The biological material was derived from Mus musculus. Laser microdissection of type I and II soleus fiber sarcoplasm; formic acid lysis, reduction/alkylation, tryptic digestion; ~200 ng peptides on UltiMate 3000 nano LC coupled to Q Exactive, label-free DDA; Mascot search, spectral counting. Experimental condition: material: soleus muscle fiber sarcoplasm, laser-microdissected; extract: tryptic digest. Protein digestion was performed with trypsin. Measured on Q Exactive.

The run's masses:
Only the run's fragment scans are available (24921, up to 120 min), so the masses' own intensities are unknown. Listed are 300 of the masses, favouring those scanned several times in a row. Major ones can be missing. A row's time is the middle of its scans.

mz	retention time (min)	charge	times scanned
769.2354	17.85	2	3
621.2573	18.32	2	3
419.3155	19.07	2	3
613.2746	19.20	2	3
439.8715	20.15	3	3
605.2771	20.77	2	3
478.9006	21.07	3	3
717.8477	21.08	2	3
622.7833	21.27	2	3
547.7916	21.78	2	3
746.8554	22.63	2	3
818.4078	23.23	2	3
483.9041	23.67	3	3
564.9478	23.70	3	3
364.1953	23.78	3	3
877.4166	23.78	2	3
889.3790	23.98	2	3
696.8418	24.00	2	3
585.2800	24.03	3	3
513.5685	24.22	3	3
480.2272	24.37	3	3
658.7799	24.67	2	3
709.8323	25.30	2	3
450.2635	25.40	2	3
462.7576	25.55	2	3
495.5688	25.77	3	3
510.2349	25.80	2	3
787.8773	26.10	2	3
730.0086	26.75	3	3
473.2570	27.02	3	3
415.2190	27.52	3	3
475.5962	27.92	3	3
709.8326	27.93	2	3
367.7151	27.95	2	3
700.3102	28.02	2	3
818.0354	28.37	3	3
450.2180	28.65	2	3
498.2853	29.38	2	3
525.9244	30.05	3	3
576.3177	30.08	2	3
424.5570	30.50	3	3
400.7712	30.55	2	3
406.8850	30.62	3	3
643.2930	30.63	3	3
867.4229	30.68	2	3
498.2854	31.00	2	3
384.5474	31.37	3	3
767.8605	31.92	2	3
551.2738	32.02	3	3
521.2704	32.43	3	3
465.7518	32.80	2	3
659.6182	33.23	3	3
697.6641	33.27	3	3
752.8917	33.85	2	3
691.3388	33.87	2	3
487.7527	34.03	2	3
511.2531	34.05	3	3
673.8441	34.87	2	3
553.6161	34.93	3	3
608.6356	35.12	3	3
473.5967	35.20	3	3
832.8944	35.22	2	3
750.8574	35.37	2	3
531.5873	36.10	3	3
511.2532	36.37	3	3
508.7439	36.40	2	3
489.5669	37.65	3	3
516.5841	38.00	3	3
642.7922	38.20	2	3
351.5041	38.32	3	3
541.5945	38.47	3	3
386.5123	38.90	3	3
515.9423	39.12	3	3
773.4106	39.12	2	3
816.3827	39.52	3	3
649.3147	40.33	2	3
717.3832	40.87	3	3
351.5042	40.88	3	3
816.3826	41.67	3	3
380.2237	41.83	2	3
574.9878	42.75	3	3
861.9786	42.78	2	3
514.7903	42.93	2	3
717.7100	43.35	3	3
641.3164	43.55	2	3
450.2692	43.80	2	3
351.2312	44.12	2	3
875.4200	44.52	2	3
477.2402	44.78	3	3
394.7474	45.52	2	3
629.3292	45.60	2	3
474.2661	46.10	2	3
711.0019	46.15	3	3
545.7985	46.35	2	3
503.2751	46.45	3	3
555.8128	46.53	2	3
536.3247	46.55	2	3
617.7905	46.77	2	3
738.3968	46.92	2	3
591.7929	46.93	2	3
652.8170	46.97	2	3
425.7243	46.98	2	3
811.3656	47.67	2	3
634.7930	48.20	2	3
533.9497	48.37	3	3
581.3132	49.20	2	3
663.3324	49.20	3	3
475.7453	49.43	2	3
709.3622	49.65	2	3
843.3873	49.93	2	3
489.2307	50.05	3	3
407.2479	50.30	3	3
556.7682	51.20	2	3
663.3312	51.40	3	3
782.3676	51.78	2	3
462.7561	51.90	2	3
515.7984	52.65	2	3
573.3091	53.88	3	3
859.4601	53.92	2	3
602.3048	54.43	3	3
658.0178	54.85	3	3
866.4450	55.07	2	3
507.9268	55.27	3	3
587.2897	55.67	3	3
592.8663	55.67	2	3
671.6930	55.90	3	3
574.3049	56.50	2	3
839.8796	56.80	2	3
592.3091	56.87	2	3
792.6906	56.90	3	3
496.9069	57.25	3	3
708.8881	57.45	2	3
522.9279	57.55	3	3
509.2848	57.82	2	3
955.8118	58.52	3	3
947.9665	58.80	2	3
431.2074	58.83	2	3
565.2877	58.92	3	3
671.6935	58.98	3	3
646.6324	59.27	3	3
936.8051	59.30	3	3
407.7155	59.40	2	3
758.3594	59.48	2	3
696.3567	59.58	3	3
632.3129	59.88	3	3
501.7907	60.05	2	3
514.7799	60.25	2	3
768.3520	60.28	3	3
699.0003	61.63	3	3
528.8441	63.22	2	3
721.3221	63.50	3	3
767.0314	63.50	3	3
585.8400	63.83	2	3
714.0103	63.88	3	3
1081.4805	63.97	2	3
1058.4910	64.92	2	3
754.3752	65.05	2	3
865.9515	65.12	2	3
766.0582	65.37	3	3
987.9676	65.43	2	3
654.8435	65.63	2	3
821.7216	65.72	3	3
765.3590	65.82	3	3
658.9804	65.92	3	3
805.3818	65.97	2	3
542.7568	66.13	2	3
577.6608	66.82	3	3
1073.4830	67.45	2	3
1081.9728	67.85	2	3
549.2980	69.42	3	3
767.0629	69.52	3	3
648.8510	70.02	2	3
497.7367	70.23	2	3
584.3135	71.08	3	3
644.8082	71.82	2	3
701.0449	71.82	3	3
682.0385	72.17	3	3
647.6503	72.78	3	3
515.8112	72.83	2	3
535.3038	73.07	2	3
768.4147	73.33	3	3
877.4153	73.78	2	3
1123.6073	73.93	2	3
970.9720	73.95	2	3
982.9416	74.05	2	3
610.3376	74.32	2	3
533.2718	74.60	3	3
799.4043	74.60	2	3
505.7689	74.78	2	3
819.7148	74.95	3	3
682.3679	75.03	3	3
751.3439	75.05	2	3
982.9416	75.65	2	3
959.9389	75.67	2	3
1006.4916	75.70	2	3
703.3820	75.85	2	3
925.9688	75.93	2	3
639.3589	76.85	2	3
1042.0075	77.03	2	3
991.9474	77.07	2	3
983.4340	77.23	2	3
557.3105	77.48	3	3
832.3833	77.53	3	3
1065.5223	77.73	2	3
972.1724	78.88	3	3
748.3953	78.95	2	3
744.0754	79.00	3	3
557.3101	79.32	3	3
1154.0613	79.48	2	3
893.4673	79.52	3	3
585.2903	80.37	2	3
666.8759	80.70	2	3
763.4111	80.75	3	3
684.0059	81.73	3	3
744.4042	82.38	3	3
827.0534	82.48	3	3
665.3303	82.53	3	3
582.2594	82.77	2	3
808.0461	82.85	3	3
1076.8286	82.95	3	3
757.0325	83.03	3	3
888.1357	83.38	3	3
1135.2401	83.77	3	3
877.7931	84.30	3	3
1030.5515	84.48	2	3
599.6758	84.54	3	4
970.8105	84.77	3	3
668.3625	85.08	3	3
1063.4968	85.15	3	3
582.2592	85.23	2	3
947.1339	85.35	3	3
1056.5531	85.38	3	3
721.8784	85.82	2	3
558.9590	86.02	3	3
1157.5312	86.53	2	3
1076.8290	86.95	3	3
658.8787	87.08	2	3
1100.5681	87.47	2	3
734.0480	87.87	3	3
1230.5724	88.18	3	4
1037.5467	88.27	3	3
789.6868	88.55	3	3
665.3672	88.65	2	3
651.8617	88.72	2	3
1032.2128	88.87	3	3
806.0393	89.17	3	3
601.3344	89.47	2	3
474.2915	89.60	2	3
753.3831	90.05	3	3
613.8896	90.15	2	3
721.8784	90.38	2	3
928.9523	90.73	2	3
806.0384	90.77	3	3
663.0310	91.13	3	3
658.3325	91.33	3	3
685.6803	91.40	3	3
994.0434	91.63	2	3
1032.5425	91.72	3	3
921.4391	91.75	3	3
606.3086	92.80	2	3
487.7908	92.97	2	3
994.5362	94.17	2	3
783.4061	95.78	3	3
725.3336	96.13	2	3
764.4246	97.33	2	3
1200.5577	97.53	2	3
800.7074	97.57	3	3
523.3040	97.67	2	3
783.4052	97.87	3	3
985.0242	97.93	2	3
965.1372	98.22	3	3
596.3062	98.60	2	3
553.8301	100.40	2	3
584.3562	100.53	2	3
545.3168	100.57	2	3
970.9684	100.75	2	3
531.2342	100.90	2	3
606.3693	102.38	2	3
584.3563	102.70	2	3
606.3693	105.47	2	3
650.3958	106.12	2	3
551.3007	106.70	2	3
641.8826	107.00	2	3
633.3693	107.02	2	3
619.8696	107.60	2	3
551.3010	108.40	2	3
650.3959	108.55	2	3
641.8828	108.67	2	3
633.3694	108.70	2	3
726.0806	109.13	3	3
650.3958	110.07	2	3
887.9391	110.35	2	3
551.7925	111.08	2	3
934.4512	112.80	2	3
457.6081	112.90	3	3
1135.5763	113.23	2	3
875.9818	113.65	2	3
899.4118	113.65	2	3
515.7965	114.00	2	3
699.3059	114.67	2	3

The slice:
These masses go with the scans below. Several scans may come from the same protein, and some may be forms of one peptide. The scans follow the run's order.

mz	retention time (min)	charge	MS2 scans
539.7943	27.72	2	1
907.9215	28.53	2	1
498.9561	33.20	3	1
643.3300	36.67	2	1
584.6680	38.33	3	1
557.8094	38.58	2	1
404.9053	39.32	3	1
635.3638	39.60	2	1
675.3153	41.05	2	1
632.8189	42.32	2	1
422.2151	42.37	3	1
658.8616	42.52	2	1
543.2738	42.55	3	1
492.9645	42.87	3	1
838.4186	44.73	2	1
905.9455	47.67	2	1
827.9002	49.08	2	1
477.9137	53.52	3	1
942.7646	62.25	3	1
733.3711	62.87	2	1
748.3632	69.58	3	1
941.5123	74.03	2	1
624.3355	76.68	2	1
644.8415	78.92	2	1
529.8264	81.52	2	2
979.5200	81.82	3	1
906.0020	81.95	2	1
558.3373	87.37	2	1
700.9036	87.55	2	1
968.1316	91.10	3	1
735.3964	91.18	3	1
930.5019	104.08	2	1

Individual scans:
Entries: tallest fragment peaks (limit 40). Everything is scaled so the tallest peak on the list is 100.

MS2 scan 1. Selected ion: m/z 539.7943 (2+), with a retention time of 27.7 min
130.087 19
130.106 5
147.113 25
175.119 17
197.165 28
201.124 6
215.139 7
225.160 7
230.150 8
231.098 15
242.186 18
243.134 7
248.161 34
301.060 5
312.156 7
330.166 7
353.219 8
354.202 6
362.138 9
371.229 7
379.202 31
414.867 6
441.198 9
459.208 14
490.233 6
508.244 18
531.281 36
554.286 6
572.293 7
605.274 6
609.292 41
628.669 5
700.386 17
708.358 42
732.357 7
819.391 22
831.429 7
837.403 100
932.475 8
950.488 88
Fragment annotation:
| m/z | ion |
|---|---|
| 130.09 | y1-NH3 |
| 147.11 | y1 |
| 201.12 | VT internal |
| 215.14 | LE-CO internal |
| 225.16 | b2-NH3 |
| 230.15 | y2-H2O |
| 231.10 | TE internal |
| 242.19 | b2 |
| 243.13 | LE internal |
| 248.16 | y2 |
| 312.16 | EVT-H2O internal |
| 330.17 | EVT internal |
| 353.22 | b3-H2O |
| 354.20 | b3-NH3 |
| 362.14 | TEM internal |
| 371.23 | b3 |
| 379.20 | y3 |
| 459.21 | EVTE internal |
| 490.23 | y4-H2O |
| 508.24 | y4 |
| 531.28 | precursor-NH3++ |
| 609.29 | y5 |
| 700.39 | b6 |
| 708.36 | y6 |
| 819.39 | y7-H2O |
| 831.43 | b7 |
| 837.40 | y7 |
| 932.48 | b8 |
| 950.49 | y8 |
Call: KLEVTEMTK, 99%

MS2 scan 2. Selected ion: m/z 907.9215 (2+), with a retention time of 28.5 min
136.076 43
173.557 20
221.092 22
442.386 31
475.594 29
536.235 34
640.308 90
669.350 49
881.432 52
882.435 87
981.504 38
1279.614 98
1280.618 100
Fragment annotation:
| m/z | ion |
|---|---|
| 136.08 | Imm-Y |
| 221.09 | GY internal |
| 536.24 | b5 |
| 640.31 | y11++ |
| 669.35 | y5 |
| 881.43 | y7 |
| 1279.61 | y11 |
| 1280.62 | y11 iso1 |
Call: IGYSDPSDVPDKHC[+57.0215]PK, 60%

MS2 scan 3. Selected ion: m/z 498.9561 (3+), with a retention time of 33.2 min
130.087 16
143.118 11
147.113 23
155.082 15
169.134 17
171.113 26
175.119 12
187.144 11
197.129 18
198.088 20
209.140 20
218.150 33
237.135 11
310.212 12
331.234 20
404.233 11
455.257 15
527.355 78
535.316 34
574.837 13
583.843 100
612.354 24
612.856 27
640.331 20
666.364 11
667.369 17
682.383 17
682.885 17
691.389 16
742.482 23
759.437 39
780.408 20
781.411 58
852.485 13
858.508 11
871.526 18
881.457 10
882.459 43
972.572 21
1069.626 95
Fragment annotation:
| m/z | ion |
|---|---|
| 130.09 | y1-NH3 |
| 143.12 | a2 |
| 147.11 | y1 |
| 155.08 | GP internal |
| 169.13 | PV-CO internal |
| 171.11 | b2 |
| 197.13 | PV internal |
| 218.15 | y2 |
| 310.21 | PVI internal |
| 331.23 | y3 |
| 527.36 | y5 |
| 535.32 | y10++ |
| 574.84 | y11-H2O++ |
| 583.84 | y11++ |
| 612.35 | y12++ |
| 612.86 | y12++ iso1 |
| 640.33 | PPTESK internal |
| 666.36 | b14-NH3++ |
| 682.38 | y14-H2O++ |
| 682.89 | y14-H2O++ iso1 |
| 691.39 | y14++ |
| 742.48 | y7 |
| 871.53 | y8 |
| 972.57 | y9 |
| 1069.63 | y10 |
Call: IGTGPPTESKPVIAK, 99%

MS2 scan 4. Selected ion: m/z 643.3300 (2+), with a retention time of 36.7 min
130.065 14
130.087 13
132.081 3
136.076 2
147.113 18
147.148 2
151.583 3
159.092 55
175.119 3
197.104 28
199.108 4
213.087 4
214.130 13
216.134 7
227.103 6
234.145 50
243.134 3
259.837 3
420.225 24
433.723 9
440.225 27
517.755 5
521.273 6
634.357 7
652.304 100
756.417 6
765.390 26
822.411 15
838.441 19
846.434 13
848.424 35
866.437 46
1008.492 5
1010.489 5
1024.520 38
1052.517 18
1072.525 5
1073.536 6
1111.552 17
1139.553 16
Fragment annotation:
| m/z | ion |
|---|---|
| 130.09 | y1-NH3 |
| 147.11 | y1 |
| 159.09 | Imm-W |
| 197.10 | b2-NH3 |
| 199.11 | PE-CO internal |
| 213.09 | PD internal |
| 214.13 | b2 |
| 216.13 | y2-H2O |
| 227.10 | PE internal |
| 234.15 | y2 |
| 420.23 | y3 |
| 433.72 | b8++ |
| 440.23 | b4 |
| 517.76 | b9-H2O++ |
| 521.27 | y4 |
| 634.36 | y5 |
| 652.30 | b6 |
| 765.39 | b7 |
| 838.44 | a8 |
| 846.43 | y7 |
| 848.42 | b8-H2O |
| 866.44 | b8 |
| 1024.52 | a9 |
| 1052.52 | b9 |
| 1072.53 | y9 |
| 1073.54 | y9 iso1 |
| 1111.55 | a10 |
| 1139.55 | b10 |
Call: GRPEPDITWSK, 99%

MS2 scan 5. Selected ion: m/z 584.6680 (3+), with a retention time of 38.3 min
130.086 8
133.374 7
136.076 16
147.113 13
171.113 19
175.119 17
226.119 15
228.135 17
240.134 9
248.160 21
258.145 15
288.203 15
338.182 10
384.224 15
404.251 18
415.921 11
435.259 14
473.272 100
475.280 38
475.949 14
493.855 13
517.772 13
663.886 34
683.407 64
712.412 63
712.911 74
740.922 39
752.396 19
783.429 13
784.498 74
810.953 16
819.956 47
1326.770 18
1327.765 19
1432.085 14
Compared with scan 3, this peptide measures about 257.14 Da heavier. Shared peaks include scan 3's b2 and y1. Moved by the same mass, divided by the ion's charge: scan 3's y5 to 784.50 (y7 here), y10 to 1326.77 (y12 here), y10++ to 663.89 (y12++ here), y11++ to 712.41 (y13++ here), y12++ to 740.92 (y14++ here).
Fragment annotation:
| m/z | ion |
|---|---|
| 130.09 | y1-NH3 |
| 147.11 | y1 |
| 171.11 | b2 |
| 228.14 | AK[+27.9949] internal |
| 240.13 | K[+27.9949]T-H2O internal |
| 248.16 | y2 |
| 258.15 | K[+27.9949]T internal |
| 404.25 | y3 |
| 663.89 | y12++ |
| 712.41 | y13++ |
| 712.91 | y13++ iso1 |
| 740.92 | y14++ |
| 784.50 | y7 |
| 810.95 | y16-H2O++ |
| 819.96 | y16++ |
| 1326.77 | y12 |
| 1327.77 | y12 iso1 |
Call: IGTGPPTESKPVIAK[+27.9949]TK, 90%

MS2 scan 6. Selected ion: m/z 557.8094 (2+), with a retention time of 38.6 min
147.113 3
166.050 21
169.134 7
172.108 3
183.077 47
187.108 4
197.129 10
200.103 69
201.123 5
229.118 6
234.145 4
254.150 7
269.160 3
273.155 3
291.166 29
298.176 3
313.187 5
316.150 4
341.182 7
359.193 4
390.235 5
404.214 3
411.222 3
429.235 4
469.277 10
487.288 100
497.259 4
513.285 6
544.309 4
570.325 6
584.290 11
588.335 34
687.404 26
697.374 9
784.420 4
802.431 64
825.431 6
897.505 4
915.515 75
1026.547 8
Fragment annotation:
| m/z | ion |
|---|---|
| 147.11 | y1 |
| 169.13 | PV-CO internal |
| 172.11 | a2 |
| 183.08 | b2-NH3 |
| 197.13 | PV internal |
| 200.10 | b2 |
| 201.12 | VT internal |
| 229.12 | ID internal |
| 234.15 | y2 |
| 254.15 | PVG internal |
| 273.16 | y3-H2O |
| 291.17 | y3 |
| 298.18 | VTP internal |
| 313.19 | b3 |
| 316.15 | DVT internal |
| 341.18 | PVGS internal |
| 390.24 | y4 |
| 429.24 | IDVT internal |
| 469.28 | y5-H2O |
| 487.29 | y5 |
| 513.29 | y10-H2O++ |
| 570.33 | y6-H2O |
| 588.34 | y6 |
| 687.40 | y7 |
| 784.42 | y8-H2O |
| 802.43 | y8 |
| 897.51 | y9-H2O |
| 915.52 | y9 |
| 1026.55 | y10-NH3 |
Call: AQIDVTPVGSK, 99%

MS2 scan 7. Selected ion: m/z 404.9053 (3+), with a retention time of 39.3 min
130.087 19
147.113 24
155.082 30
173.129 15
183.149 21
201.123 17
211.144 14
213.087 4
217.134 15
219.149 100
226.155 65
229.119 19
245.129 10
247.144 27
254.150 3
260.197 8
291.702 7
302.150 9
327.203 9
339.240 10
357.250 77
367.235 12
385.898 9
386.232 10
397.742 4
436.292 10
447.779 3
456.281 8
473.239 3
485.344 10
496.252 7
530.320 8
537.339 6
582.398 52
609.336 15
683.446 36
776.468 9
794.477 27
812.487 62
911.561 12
Fragment annotation:
| m/z | ion |
|---|---|
| 130.09 | y1-NH3 |
| 147.11 | y1 |
| 155.08 | b2 |
| 183.15 | PI-CO internal |
| 201.12 | VE-CO internal |
| 211.14 | PI internal |
| 217.13 | PF-CO internal |
| 219.15 | FV-CO internal |
| 226.16 | PK internal |
| 229.12 | VE internal |
| 245.13 | PF internal |
| 247.14 | FV internal |
| 260.20 | y2 |
| 291.70 | y5++ |
| 302.15 | b3 |
| 327.20 | TPK internal |
| 339.24 | y3-H2O |
| 357.25 | y3 |
| 385.90 | y10+++ |
| 386.23 | y10+++ iso1 |
| 397.74 | y7-H2O++ |
| 436.29 | PKPI internal |
| 456.28 | y8++ |
| 473.24 | PFVE internal |
| 485.34 | y4 |
| 582.40 | y5 |
| 683.45 | y6 |
| 794.48 | y7-H2O |
| 812.49 | y7 |
| 911.56 | y8 |
Call: GPFVETPKPIK, 99%

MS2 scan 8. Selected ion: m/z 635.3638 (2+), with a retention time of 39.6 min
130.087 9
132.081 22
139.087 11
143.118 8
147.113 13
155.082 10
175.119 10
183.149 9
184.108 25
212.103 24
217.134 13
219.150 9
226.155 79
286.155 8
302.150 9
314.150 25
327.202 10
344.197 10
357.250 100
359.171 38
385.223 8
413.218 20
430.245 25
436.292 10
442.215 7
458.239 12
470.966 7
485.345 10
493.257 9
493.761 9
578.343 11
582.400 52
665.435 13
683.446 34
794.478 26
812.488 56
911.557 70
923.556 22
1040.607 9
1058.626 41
Relative to scan 7, the neutral mass is about 57.02 Da heavier. Shared peaks include that scan's y1, y3, y4, y5, y6, y7 and y8. Shifted by that mass: scan 7's b2 to 212.10, b3 to 359.17.
Fragment annotation:
| m/z | ion |
|---|---|
| 130.09 | y1-NH3 |
| 147.11 | y1 |
| 184.11 | a2 |
| 212.10 | b2 |
| 226.16 | PK internal |
| 327.20 | TPK internal |
| 344.20 | PFV internal |
| 357.25 | y3 |
| 359.17 | b3 |
| 430.25 | a4 |
| 436.29 | PKPI internal |
| 458.24 | b4 |
| 485.35 | y4 |
| 578.34 | y10++ |
| 582.40 | y5 |
| 665.44 | y6-H2O |
| 683.45 | y6 |
| 794.48 | y7-H2O |
| 812.49 | y7 |
| 911.56 | y8 |
| 1040.61 | y9-H2O |
| 1058.63 | y9 |
Call: [+57.0215]-GPFVETPKPIK, 85%

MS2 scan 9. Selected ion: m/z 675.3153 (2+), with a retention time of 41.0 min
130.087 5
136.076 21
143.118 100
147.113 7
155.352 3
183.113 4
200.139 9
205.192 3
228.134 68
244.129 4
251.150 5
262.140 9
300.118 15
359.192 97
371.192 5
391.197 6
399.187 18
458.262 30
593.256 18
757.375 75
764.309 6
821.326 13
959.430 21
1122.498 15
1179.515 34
Fragment annotation:
| m/z | ion |
|---|---|
| 130.09 | y1-NH3 |
| 136.08 | Imm-Y |
| 143.12 | a1 |
| 147.11 | y1 |
| 200.14 | a2 |
| 228.13 | b2 |
| 244.13 | y2-H2O |
| 262.14 | y2 |
| 300.12 | SDP internal |
| 359.19 | y3 |
| 391.20 | b3 |
| 399.19 | PSDV internal |
| 458.26 | y4 |
| 593.26 | b5 |
| 757.38 | y7 |
| 959.43 | y9 |
| 1122.50 | y10 |
| 1179.52 | y11 |
Call: [+57.0215]-IGYSDPSDVPDK, 85%

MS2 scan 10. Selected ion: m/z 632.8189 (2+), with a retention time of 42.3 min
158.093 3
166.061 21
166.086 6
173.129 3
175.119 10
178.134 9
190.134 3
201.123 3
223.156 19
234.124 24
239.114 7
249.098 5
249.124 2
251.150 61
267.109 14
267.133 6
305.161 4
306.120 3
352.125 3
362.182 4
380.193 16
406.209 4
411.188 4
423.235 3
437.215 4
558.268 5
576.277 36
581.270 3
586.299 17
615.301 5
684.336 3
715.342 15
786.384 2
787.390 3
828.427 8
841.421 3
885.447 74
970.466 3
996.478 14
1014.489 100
Fragment annotation:
| m/z | ion |
|---|---|
| 158.09 | y1-NH3 |
| 175.12 | y1 |
| 223.16 | a2 |
| 239.11 | HE-CO internal |
| 249.10 | HE-H2O internal |
| 249.12 | TF internal |
| 251.15 | b2 |
| 267.11 | HE internal |
| 305.16 | y2-NH3 |
| 362.18 | b3-H2O |
| 380.19 | b3 |
| 406.21 | y3-NH3 |
| 423.24 | y3 |
| 437.22 | b4 |
| 576.28 | y9++ |
| 586.30 | y4 |
| 715.34 | y5 |
| 828.43 | y6 |
| 885.45 | y7 |
| 996.48 | y8-H2O |
| 1014.49 | y8 |
Call: LHEGIEYTFR, 99%

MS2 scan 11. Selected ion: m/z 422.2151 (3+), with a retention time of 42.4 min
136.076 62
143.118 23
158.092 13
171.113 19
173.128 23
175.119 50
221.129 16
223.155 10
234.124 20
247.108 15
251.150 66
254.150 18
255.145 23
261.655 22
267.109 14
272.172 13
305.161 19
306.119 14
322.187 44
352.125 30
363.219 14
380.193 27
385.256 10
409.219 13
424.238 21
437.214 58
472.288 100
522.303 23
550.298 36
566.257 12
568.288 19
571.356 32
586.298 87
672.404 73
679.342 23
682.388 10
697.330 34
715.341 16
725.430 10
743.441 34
Same neutral mass as scan 10, at another charge and at about the same time. Shared peaks include scan 10's b2, b3, b4, y1, y4 and y5.
Fragment annotation:
| m/z | ion |
|---|---|
| 136.08 | Imm-Y |
| 158.09 | y1-NH3 |
| 175.12 | y1 |
| 223.16 | a2 |
| 251.15 | b2 |
| 267.11 | HE internal |
| 305.16 | y2-NH3 |
| 322.19 | y2 |
| 380.19 | b3 |
| 409.22 | a4 |
| 437.21 | b4 |
| 522.30 | a5 |
| 550.30 | b5 |
| 568.29 | y4-H2O |
| 586.30 | y4 |
| 679.34 | b6 |
| 697.33 | y5-H2O |
| 715.34 | y5 |
Call: LHEGIEYTFR, 99%
Likely also present: VATVSLPR, 2+, precursor 421.76. Ions: b2 171.11, y2 272.17, y3 385.26, y4 472.29, y5 571.36, y6 672.40, y7 743.44

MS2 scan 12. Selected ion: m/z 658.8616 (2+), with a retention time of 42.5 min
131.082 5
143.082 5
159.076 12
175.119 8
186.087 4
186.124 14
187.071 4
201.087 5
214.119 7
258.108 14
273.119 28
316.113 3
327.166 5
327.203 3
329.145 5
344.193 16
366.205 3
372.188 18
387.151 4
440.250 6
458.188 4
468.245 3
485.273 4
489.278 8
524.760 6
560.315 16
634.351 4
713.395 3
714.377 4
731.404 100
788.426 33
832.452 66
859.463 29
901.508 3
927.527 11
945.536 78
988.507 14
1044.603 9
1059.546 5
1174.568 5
Fragment annotation:
| m/z | ion |
|---|---|
| 131.08 | a2 |
| 159.08 | b2 |
| 175.12 | y1 |
| 186.09 | AN internal |
| 186.12 | NV-CO internal |
| 214.12 | NV internal |
| 273.12 | b3 |
| 327.20 | NVL internal |
| 344.19 | a4 |
| 366.21 | y7++ |
| 372.19 | b4 |
| 468.25 | b5-NH3 |
| 485.27 | b5 |
| 634.35 | y6 |
| 713.40 | y7-H2O |
| 714.38 | y7-NH3 |
| 731.40 | y7 |
| 832.45 | y8 |
| 927.53 | y9-H2O |
| 945.54 | y9 |
| 1044.60 | y10 |
Call: SANVLTPSATVTR, 99%

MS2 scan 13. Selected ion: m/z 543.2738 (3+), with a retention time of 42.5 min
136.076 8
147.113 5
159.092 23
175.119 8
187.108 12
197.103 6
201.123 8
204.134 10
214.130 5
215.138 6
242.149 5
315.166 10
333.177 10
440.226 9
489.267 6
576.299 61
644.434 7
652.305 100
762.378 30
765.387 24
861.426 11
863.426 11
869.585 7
Compared with scan 4, the neutral mass is about 342.15 Da heavier. Recurring here: scan 4's b2, b4, b6, b7 and y1. Shifted by that mass: that scan's y2 to 576.30 (y5 here), y3 to 762.38 (y6 here), y4 to 863.43 (y7 here).
Fragment annotation:
| m/z | ion |
|---|---|
| 147.11 | y1 |
| 159.09 | Imm-W |
| 187.11 | y2-NH3 |
| 197.10 | b2-NH3 |
| 204.13 | y2 |
| 214.13 | b2 |
| 215.14 | IT internal |
| 315.17 | y3-H2O |
| 333.18 | y3 |
| 440.23 | b4 |
| 489.27 | y4 |
| 576.30 | y5 |
| 652.31 | b6 |
| 762.38 | y6 |
| 765.39 | b7 |
| 863.43 | y7 |
Call: GRPEPDITWSK[+27.9949]EGK, 90%

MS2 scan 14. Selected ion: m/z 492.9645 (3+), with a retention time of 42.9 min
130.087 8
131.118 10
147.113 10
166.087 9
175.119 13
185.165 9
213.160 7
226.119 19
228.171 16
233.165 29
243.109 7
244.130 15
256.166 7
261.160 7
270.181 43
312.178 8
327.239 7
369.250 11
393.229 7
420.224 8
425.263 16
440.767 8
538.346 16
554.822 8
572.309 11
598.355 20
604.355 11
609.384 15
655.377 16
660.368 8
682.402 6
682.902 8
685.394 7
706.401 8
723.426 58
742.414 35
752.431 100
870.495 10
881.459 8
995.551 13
Fragment annotation:
| m/z | ion |
|---|---|
| 130.09 | y1-NH3 |
| 147.11 | y1 |
| 185.17 | VL-CO internal |
| 213.16 | VL internal |
| 228.17 | y2-H2O |
| 244.13 | DK internal |
| 256.17 | K[+27.9949]V internal |
| 270.18 | b2 |
| 369.25 | b3 |
| 420.22 | PGPPA internal |
| 440.77 | y9++ |
| 554.82 | y11++ |
| 598.36 | y6 |
| 604.36 | y12++ |
| 655.38 | y7 |
| 682.40 | y13++ |
| 682.90 | y13++ iso1 |
| 752.43 | y8 |
| 995.55 | y10 |
Call: LK[+27.9949]VLDKPGPPASVK, 90%

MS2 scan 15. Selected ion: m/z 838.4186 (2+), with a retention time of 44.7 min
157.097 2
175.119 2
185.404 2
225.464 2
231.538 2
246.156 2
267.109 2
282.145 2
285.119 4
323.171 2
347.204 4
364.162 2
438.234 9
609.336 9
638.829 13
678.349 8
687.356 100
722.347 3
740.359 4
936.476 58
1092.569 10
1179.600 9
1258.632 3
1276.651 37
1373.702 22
Fragment annotation:
| m/z | ion |
|---|---|
| 175.12 | y1 |
| 246.16 | y2 |
| 282.15 | SPP internal |
| 285.12 | b4-H2O |
| 347.20 | y3 |
| 438.23 | PPSK[+27.9949] internal |
| 609.34 | y5 |
| 638.83 | y11++ |
| 678.35 | y12-H2O++ |
| 687.36 | y12++ |
| 722.35 | b8-H2O |
| 740.36 | b8 |
| 936.48 | y8 |
| 1092.57 | y9 |
| 1179.60 | y10 |
| 1258.63 | y11-H2O |
| 1276.65 | y11 |
| 1373.70 | y12 |
Call: AGSSPPSK[+27.9949]PTEYVTAR, 90%

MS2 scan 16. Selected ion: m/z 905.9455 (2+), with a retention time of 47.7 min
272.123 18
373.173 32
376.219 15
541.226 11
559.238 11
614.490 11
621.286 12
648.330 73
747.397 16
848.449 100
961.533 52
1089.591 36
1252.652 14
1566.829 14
Fragment annotation:
| m/z | ion |
|---|---|
| 272.12 | b2 |
| 373.17 | b3 |
| 376.22 | y4 |
| 541.23 | b5-H2O |
| 559.24 | b5 |
| 648.33 | y7 |
| 747.40 | y8 |
| 848.45 | y9 |
| 961.53 | y10 |
| 1089.59 | y11 |
| 1252.65 | y12 |
Call: [+27.9949]-KDTGEYQLTVSNAAGTK, 50% or K[+27.9949]DTGEYQLTVSNAAGTK, 35%
Positional isomers that this scan does not fully resolve.

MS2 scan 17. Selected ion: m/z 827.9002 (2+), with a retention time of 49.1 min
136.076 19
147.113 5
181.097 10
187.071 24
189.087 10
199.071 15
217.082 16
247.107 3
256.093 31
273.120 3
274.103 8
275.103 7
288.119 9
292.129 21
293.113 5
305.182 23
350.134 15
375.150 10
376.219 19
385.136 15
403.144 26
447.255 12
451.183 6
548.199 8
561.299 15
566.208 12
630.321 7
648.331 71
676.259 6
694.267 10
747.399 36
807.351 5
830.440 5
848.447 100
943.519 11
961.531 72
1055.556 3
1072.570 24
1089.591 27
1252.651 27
Fragment annotation:
| m/z | ion |
|---|---|
| 136.08 | Imm-Y |
| 147.11 | y1 |
| 187.07 | GE internal |
| 189.09 | a2 |
| 199.07 | b2-H2O |
| 217.08 | b2 |
| 256.09 | b3-H2O |
| 273.12 | SNA internal |
| 274.10 | b3 |
| 275.10 | EY-H2O internal |
| 288.12 | TGE internal |
| 292.13 | YQ internal |
| 293.11 | EY internal |
| 305.18 | y3 |
| 350.13 | GEY internal |
| 375.15 | a4 |
| 376.22 | y4 |
| 385.14 | b4-H2O |
| 403.14 | b4 |
| 447.26 | y5 |
| 451.18 | TGEY internal |
| 548.20 | b5-H2O |
| 561.30 | y6 |
| 566.21 | b5 |
| 630.32 | y7-H2O |
| 648.33 | y7 |
| 676.26 | b6-H2O |
| 694.27 | b6 |
| 747.40 | y8 |
| 807.35 | b7 |
| 830.44 | y9-H2O |
| 848.45 | y9 |
| 943.52 | y10-H2O |
| 961.53 | y10 |
| 1072.57 | y11-NH3 |
| 1089.59 | y11 |
| 1252.65 | y12 |
Call: DTGEYQLTVSNAAGTK, 99%

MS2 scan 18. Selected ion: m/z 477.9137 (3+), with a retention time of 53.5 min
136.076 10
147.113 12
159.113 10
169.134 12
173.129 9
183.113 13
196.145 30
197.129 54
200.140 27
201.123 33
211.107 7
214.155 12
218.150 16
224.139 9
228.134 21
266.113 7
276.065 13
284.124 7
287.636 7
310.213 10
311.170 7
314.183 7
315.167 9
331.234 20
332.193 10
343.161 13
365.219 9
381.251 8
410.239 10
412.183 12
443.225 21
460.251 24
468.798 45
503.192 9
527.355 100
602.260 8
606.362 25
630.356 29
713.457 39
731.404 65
Fragment annotation:
| m/z | ion |
|---|---|
| 147.11 | y1 |
| 200.14 | a2 |
| 211.11 | b2-NH3 |
| 228.13 | b2 |
| 314.18 | y3-H2O |
| 315.17 | a3 |
| 332.19 | y3 |
| 343.16 | b3 |
| 443.23 | y4-NH3 |
| 460.25 | y4 |
| 503.19 | b4 |
| 602.26 | b5 |
| 630.36 | y6 |
| 731.40 | y7 |
Call: NLDC[+57.0215]VVTGLQQGK, 99%

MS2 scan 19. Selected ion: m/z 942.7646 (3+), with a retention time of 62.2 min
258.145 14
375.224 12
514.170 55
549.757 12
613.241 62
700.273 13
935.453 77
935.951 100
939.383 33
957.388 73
Fragment annotation:
| m/z | ion |
|---|---|
| 258.15 | y2-H2O |
| 375.22 | y3 |
| 514.17 | b4 |
| 613.24 | b5 |
| 700.27 | b6 |
| 935.45 | y17++ |
| 935.95 | y17++ iso1 |
| 939.38 | b8-H2O |
| 957.39 | b8 |
Call: [+27.9949]-TSC[+57.0215]HVSWAPPENDGGSQVTHYIVEK, 40%

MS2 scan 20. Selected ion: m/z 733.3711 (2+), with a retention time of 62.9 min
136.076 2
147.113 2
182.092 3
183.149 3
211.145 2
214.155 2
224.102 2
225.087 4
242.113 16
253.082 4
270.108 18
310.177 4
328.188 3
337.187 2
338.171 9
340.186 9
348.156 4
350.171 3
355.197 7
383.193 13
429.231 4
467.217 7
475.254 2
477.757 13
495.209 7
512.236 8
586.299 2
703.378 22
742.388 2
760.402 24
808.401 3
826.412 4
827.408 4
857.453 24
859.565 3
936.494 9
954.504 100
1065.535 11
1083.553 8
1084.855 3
Fragment annotation:
| m/z | ion |
|---|---|
| 147.11 | y1 |
| 183.15 | PI-CO internal |
| 211.15 | PI internal |
| 242.11 | a2 |
| 270.11 | b2 |
| 340.19 | PIE internal |
| 355.20 | a3 |
| 383.19 | b3 |
| 429.23 | y8++ |
| 477.76 | y9++ |
| 512.24 | b4 |
| 703.38 | y6 |
| 742.39 | y7-H2O |
| 760.40 | y7 |
| 857.45 | y8 |
| 936.49 | y9-H2O |
| 954.50 | y9 |
| 1065.54 | y10-H2O |
| 1083.55 | y10 |
Call: [+57.0215]-DPIEPPGPPTNFK, 70%

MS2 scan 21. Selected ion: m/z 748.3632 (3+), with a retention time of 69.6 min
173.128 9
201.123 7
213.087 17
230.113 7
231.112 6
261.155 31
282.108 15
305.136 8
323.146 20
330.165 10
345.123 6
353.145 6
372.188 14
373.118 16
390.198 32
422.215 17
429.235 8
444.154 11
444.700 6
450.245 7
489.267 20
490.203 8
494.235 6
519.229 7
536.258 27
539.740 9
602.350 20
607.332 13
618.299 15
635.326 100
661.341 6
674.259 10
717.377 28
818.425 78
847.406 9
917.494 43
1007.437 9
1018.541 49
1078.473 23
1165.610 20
Fragment annotation:
| m/z | ion |
|---|---|
| 173.13 | TV-CO internal |
| 201.12 | TV internal |
| 213.09 | PD internal |
| 261.16 | y3 |
| 305.14 | b3-H2O |
| 323.15 | b3 |
| 330.17 | TDL internal |
| 372.19 | y4-H2O |
| 373.12 | PDC[+57.0215] internal |
| 390.20 | y4 |
| 422.22 | b4 |
| 429.24 | VTDL internal |
| 444.15 | PDC[+57.0215]A internal |
| 450.25 | y9-H2O++ |
| 489.27 | y5 |
| 519.23 | b5-NH3 |
| 536.26 | b5 |
| 539.74 | b10++ |
| 602.35 | y6 |
| 607.33 | a6 |
| 618.30 | b6-NH3 |
| 635.33 | b6 |
| 717.38 | y7 |
| 818.43 | y8 |
| 847.41 | b8 |
| 917.49 | y9 |
| 1007.44 | b9 |
| 1018.54 | y10 |
| 1078.47 | b10 |
| 1165.61 | y11 |
Call: ANHVNVPDC[+57.0215]AFTVTDLVEGGK, 99%

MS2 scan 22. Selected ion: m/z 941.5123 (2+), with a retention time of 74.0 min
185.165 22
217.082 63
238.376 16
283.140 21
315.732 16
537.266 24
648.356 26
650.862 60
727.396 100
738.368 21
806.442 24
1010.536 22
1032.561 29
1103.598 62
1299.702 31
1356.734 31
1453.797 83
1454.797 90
Fragment annotation:
| m/z | ion |
|---|---|
| 185.17 | a2 |
| 217.08 | DT internal |
| 537.27 | PGPVAD internal |
| 648.36 | y6 |
| 727.40 | y14++ |
| 1032.56 | y9 |
| 1103.60 | y10 |
| 1299.70 | y12 |
| 1356.73 | y13 |
| 1453.80 | y14 |
| 1454.80 | y14 iso1 |
Call: VLDTPGPVADLK[+27.9949]VSDVTK, 40%

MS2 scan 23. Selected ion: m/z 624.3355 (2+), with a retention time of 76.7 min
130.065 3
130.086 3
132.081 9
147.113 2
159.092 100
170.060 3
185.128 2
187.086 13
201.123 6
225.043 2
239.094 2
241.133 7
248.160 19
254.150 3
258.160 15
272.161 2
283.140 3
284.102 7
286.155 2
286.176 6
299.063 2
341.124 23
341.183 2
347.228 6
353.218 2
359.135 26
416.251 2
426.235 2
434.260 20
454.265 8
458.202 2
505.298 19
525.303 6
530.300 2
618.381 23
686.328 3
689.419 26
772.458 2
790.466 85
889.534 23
Fragment annotation:
| m/z | ion |
|---|---|
| 130.09 | y1-NH3 |
| 147.11 | y1 |
| 159.09 | Imm-W |
| 185.13 | AL internal |
| 201.12 | VT internal |
| 248.16 | y2 |
| 254.15 | VTA-H2O internal |
| 258.16 | WV-CO internal |
| 272.16 | VTA internal |
| 286.16 | WV internal |
| 286.18 | TAL internal |
| 341.12 | b3-H2O |
| 347.23 | y3 |
| 359.14 | b3 |
| 416.25 | y4-H2O |
| 434.26 | y4 |
| 458.20 | b4 |
| 505.30 | y5 |
| 618.38 | y6 |
| 689.42 | y7 |
| 772.46 | y8-H2O |
| 790.47 | y8 |
| 889.53 | y9 |
Call: GDWVTALASVTK, 99%

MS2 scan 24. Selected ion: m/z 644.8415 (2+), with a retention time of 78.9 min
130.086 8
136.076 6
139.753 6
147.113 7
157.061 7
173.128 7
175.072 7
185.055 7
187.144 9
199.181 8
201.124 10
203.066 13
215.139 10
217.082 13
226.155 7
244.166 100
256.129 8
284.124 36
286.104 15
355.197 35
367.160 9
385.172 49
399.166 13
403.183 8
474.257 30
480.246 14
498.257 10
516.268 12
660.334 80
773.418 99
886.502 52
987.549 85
Fragment annotation:
| m/z | ion |
|---|---|
| 130.09 | y1-NH3 |
| 147.11 | y1 |
| 173.13 | VT-CO internal |
| 175.07 | a2 |
| 185.06 | b2-H2O |
| 187.14 | TL-CO internal |
| 201.12 | VT internal |
| 203.07 | b2 |
| 215.14 | TL internal |
| 226.16 | y2-H2O |
| 244.17 | y2 |
| 284.12 | b3-H2O |
| 355.20 | y3-H2O |
| 385.17 | b4-H2O |
| 403.18 | b4 |
| 474.26 | y4 |
| 498.26 | b5-H2O |
| 516.27 | b5 |
| 660.33 | y5 |
| 773.42 | y6 |
| 886.50 | y7 |
| 987.55 | y8 |
Call: N[+0.9840]SVTLIWTEPK, 99%

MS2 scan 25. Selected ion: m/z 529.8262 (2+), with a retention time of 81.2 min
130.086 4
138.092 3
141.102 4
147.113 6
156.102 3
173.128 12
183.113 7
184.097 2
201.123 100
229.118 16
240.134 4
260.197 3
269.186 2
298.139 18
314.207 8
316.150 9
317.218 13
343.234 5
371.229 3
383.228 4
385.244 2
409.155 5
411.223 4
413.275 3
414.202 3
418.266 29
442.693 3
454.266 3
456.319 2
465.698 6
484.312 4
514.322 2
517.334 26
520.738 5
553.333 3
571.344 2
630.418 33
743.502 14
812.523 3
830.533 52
Fragment annotation:
| m/z | ion |
|---|---|
| 130.09 | y1-NH3 |
| 147.11 | y1 |
| 201.12 | a2 |
| 229.12 | b2 |
| 260.20 | y2 |
| 298.14 | b3-H2O |
| 314.21 | LSL internal |
| 316.15 | b3 |
| 317.22 | y3 |
| 371.23 | IVTG internal |
| 411.22 | b4-H2O |
| 413.28 | SLIV internal |
| 418.27 | y4 |
| 517.33 | y5 |
| 630.42 | y6 |
| 743.50 | y7 |
| 812.52 | y8-H2O |
| 830.53 | y8 |
Call: DLSLIVTGLK, 99%

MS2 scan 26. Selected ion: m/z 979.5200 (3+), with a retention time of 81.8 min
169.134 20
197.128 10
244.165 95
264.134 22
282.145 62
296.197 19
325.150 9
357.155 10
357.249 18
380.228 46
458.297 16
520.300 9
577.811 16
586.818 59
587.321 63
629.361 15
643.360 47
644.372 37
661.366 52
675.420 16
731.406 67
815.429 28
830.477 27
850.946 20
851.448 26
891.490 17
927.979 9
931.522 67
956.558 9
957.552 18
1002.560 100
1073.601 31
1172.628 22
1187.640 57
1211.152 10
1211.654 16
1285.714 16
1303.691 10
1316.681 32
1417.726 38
Fragment annotation:
| m/z | ion |
|---|---|
| 169.13 | PV-CO internal |
| 197.13 | PV internal |
| 244.17 | y2 |
| 264.13 | SPP-H2O internal |
| 282.15 | SPP internal |
| 296.20 | PVV internal |
| 357.25 | y3 |
| 380.23 | PPGK internal |
| 458.30 | y4 |
| 587.32 | b12-NH3++ |
| 644.37 | y5 |
| 731.41 | y6 |
| 830.48 | y7 |
| 931.52 | y8 |
| 1002.56 | y9 |
| 1073.60 | y10 |
| 1187.64 | y11 |
| 1211.15 | y23++ |
| 1211.65 | y23++ iso1 |
| 1316.68 | y12 |
| 1417.73 | y13 |
Call: FSPPSPPGKPVVTDITENAATVSWTLPK, 90%

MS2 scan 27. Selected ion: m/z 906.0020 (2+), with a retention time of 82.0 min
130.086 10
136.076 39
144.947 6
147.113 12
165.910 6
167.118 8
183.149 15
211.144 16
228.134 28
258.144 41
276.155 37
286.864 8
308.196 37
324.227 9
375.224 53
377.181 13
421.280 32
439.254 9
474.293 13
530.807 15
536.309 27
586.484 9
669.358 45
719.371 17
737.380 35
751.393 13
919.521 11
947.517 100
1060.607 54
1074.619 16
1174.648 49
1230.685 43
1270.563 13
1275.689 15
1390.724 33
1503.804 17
Fragment annotation:
| m/z | ion |
|---|---|
| 130.09 | y1-NH3 |
| 136.08 | Imm-Y |
| 147.11 | y1 |
| 167.12 | a2 |
| 183.15 | PI-CO internal |
| 211.14 | PI internal |
| 228.13 | IN internal |
| 258.14 | y2-H2O |
| 276.16 | y2 |
| 308.20 | b3 |
| 324.23 | PII internal |
| 375.22 | y3 |
| 377.18 | NYV internal |
| 421.28 | b4 |
| 439.25 | PIID internal |
| 474.29 | y4 |
| 536.31 | b5 |
| 719.37 | b8-H2O |
| 737.38 | b8 |
| 751.39 | y6 |
| 919.52 | a10 |
| 947.52 | b10 |
| 1060.61 | b11 |
| 1074.62 | y9 |
| 1174.65 | b12 |
| 1275.69 | y12 |
| 1390.72 | y13 |
| 1503.80 | y14 |
Call: PPIIDGGSPIINYVVEK, 99%

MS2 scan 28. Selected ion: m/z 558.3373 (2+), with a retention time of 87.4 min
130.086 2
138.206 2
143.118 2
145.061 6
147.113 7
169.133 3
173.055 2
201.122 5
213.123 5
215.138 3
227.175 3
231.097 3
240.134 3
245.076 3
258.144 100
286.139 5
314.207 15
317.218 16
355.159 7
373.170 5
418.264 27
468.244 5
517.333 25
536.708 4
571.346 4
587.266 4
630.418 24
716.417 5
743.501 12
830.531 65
Compared with scan 25, the neutral mass is about 57.02 Da heavier. Shared peaks include that scan's y1, y3, y4, y5, y6, y7 and y8. Moved by the same mass: that scan's b2 to 286.14, b3 to 373.17.
Fragment annotation:
| m/z | ion |
|---|---|
| 130.09 | y1-NH3 |
| 145.06 | a1 |
| 147.11 | y1 |
| 173.06 | b1 |
| 201.12 | LS internal |
| 227.18 | LI internal |
| 258.14 | a2 |
| 286.14 | b2 |
| 314.21 | LSL internal |
| 317.22 | y3 |
| 355.16 | b3-H2O |
| 373.17 | b3 |
| 418.26 | y4 |
| 468.24 | b4-H2O |
| 517.33 | y5 |
| 630.42 | y6 |
| 743.50 | y7 |
| 830.53 | y8 |
Call: [+57.0215]-DLSLIVTGLK, 80% or D[+57.0215]LSLIVTGLK, 5%
Positional isomers that this scan does not fully resolve.

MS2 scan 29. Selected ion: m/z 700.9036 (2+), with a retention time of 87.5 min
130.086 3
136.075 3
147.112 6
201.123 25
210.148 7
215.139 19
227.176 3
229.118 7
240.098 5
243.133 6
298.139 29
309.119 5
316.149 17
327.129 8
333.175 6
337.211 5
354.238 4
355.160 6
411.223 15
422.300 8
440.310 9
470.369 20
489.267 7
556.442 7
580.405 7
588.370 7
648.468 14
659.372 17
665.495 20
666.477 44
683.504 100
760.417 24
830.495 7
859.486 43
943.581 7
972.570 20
Against scan 25, this peptide measures about 342.15 Da heavier. The peaks in common include scan 25's b2, b3 and y1. Shifted by that mass: that scan's y3 to 659.37 (y6 here), y4 to 760.42 (y7 here), y5 to 859.49 (y8 here), y6 to 972.57 (y9 here).
Fragment annotation:
| m/z | ion |
|---|---|
| 130.09 | y1-NH3 |
| 147.11 | y1 |
| 201.12 | a2 |
| 227.18 | LI internal |
| 229.12 | b2 |
| 298.14 | b3-H2O |
| 316.15 | b3 |
| 333.18 | y3 |
| 411.22 | b4-H2O |
| 489.27 | y4 |
| 659.37 | y6 |
| 760.42 | y7 |
| 859.49 | y8 |
| 972.57 | y9 |
Call: DLSLIVTGLK[+27.9949]EGK, 90%

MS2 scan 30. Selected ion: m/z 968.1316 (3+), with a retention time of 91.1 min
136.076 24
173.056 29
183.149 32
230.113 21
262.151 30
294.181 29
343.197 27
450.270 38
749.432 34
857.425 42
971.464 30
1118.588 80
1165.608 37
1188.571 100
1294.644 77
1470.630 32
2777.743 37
Fragment annotation:
| m/z | ion |
|---|---|
| 136.08 | Imm-Y |
| 173.06 | b2 |
| 294.18 | y2 |
| 450.27 | y3 |
| 749.43 | y5 |
| 971.46 | y15++ |
| 1188.57 | y19++ |
Call: DGGSPITGYLVEYQEEGDKDWIK[+27.9949]FK, 40%

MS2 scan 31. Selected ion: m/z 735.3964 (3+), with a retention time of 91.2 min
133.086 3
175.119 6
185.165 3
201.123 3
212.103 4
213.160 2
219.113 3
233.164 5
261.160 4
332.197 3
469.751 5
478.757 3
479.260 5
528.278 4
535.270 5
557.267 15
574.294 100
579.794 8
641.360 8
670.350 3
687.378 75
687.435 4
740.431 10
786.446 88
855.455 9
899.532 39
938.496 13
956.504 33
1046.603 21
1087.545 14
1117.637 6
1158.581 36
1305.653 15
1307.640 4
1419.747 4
Fragment annotation:
| m/z | ion |
|---|---|
| 175.12 | y1 |
| 185.17 | LV-CO internal |
| 212.10 | PN internal |
| 213.16 | LV internal |
| 219.11 | AF internal |
| 233.16 | FL-CO internal |
| 261.16 | FL internal |
| 332.20 | AFL internal |
| 469.75 | b9-H2O++ |
| 478.76 | b9++ |
| 528.28 | b5 |
| 535.27 | b10-H2O++ |
| 557.27 | y5-NH3 |
| 574.29 | y5 |
| 579.79 | b11++ |
| 641.36 | b6 |
| 670.35 | y6-NH3 |
| 687.38 | y6 |
| 740.43 | b7 |
| 786.45 | y7 |
| 855.46 | b8 |
| 899.53 | y8 |
| 938.50 | b9-H2O |
| 956.50 | b9 |
| 1046.60 | y9 |
| 1087.55 | b10 |
| 1117.64 | y10 |
| 1158.58 | b11 |
| 1305.65 | b12 |
Call: KGQVDLVDTMAFLVIPNSTR, 99%

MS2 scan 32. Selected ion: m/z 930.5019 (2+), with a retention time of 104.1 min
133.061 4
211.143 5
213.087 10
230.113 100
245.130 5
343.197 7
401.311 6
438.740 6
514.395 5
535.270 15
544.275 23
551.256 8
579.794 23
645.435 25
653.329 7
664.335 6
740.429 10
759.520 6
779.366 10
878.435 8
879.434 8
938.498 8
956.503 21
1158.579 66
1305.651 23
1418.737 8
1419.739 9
Compared with scan 31, this peptide measures about 344.18 Da lighter. The peaks in common include scan 31's b7, b9, b11, b11++ and b12. Shifted by that mass: that scan's y5 to 230.11 (y2 here), y6 to 343.20 (y3 here).
Fragment annotation:
| m/z | ion |
|---|---|
| 133.06 | y1 |
| 211.14 | IP internal |
| 213.09 | y2-NH3 |
| 230.11 | y2 |
| 343.20 | y3 |
| 535.27 | b10-H2O++ |
| 544.28 | b10++ |
| 579.79 | b11++ |
| 653.33 | b12++ |
| 740.43 | b7 |
| 938.50 | b9-H2O |
| 956.50 | b9 |
| 1158.58 | b11 |
| 1305.65 | b12 |
| 1418.74 | b13 |
| 1419.74 | b13 iso1 |
Call: KGQVDLVDTMAFLVIPN, 99%

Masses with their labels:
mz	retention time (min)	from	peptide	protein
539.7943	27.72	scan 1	KLEVTEMTK	Ttn
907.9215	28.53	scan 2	IGYSDPSDVPDKHC[+57.0215]PK (uncertain)	Ttn, if the peptide is right
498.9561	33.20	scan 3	IGTGPPTESKPVIAK	Ttn
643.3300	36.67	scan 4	GRPEPDITWSK	Ttn
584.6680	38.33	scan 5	IGTGPPTESKPVIAK[+27.9949]TK	Ttn
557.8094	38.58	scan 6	AQIDVTPVGSK	Ttn
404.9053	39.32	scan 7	GPFVETPKPIK	Ttn
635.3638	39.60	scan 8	[+57.0215]-GPFVETPKPIK	Ttn
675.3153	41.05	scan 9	[+57.0215]-IGYSDPSDVPDK	Ttn
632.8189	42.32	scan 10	LHEGIEYTFR	Ttn
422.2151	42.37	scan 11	LHEGIEYTFR	Ttn
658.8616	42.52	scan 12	SANVLTPSATVTR	Ttn
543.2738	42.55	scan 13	GRPEPDITWSK[+27.9949]EGK	Ttn
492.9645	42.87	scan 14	LK[+27.9949]VLDKPGPPASVK	Ttn
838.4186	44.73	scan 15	AGSSPPSK[+27.9949]PTEYVTAR	Ttn
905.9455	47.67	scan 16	[+27.9949]-KDTGEYQLTVSNAAGTK (site uncertain)	Ttn
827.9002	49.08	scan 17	DTGEYQLTVSNAAGTK	Ttn
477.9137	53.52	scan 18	NLDC[+57.0215]VVTGLQQGK	Ttn
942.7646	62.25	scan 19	[+27.9949]-TSC[+57.0215]HVSWAPPENDGGSQVTHYIVEK (only a guess)	Ttn, if the peptide is right
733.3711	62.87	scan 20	[+57.0215]-DPIEPPGPPTNFK (uncertain)	Ttn, if the peptide is right
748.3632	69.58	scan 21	ANHVNVPDC[+57.0215]AFTVTDLVEGGK	Ttn
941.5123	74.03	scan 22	VLDTPGPVADLK[+27.9949]VSDVTK (only a guess)	Ttn, if the peptide is right
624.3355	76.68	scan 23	GDWVTALASVTK	Ttn
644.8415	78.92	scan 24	N[+0.9840]SVTLIWTEPK	Ttn
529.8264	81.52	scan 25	DLSLIVTGLK	Ttn
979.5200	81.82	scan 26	FSPPSPPGKPVVTDITENAATVSWTLPK	Ttn
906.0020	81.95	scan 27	PPIIDGGSPIINYVVEK	Ttn
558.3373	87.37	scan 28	[+57.0215]-DLSLIVTGLK (site uncertain)	Ttn
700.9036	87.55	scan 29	DLSLIVTGLK[+27.9949]EGK	Ttn
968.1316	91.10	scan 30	DGGSPITGYLVEYQEEGDKDWIK[+27.9949]FK (only a guess)	Ttn, if the peptide is right
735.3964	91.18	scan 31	KGQVDLVDTMAFLVIPNSTR	Ttn
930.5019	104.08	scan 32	KGQVDLVDTMAFLVIPN	Ttn

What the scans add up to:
- Scans 1, 3, 4, 5, 6, 7, 8, 9, 10, 11, 12, 13, 14, 15, 16, 17, 18, 21, 23, 24, 25, 26, 27, 28, 29, 31 and 32: 24 peptides of Titin (Ttn, A2ASS6). These scans cover residues 19052-19062, 19181-19191, 19253-19265, 19365-19381, 19490-19517, 19723-19736, 20136-20148, 20165-20181, 20440-20459, 20593-20601, 20644-20656, 20826-20837, 20961-20976, 21172-21185, 21459-21470, 21598-21614, 21929-21938, 22077-22087 and 22112-22132 of its 35213 residues. Scans 2, 19, 20, 22 and 30 may belong here too.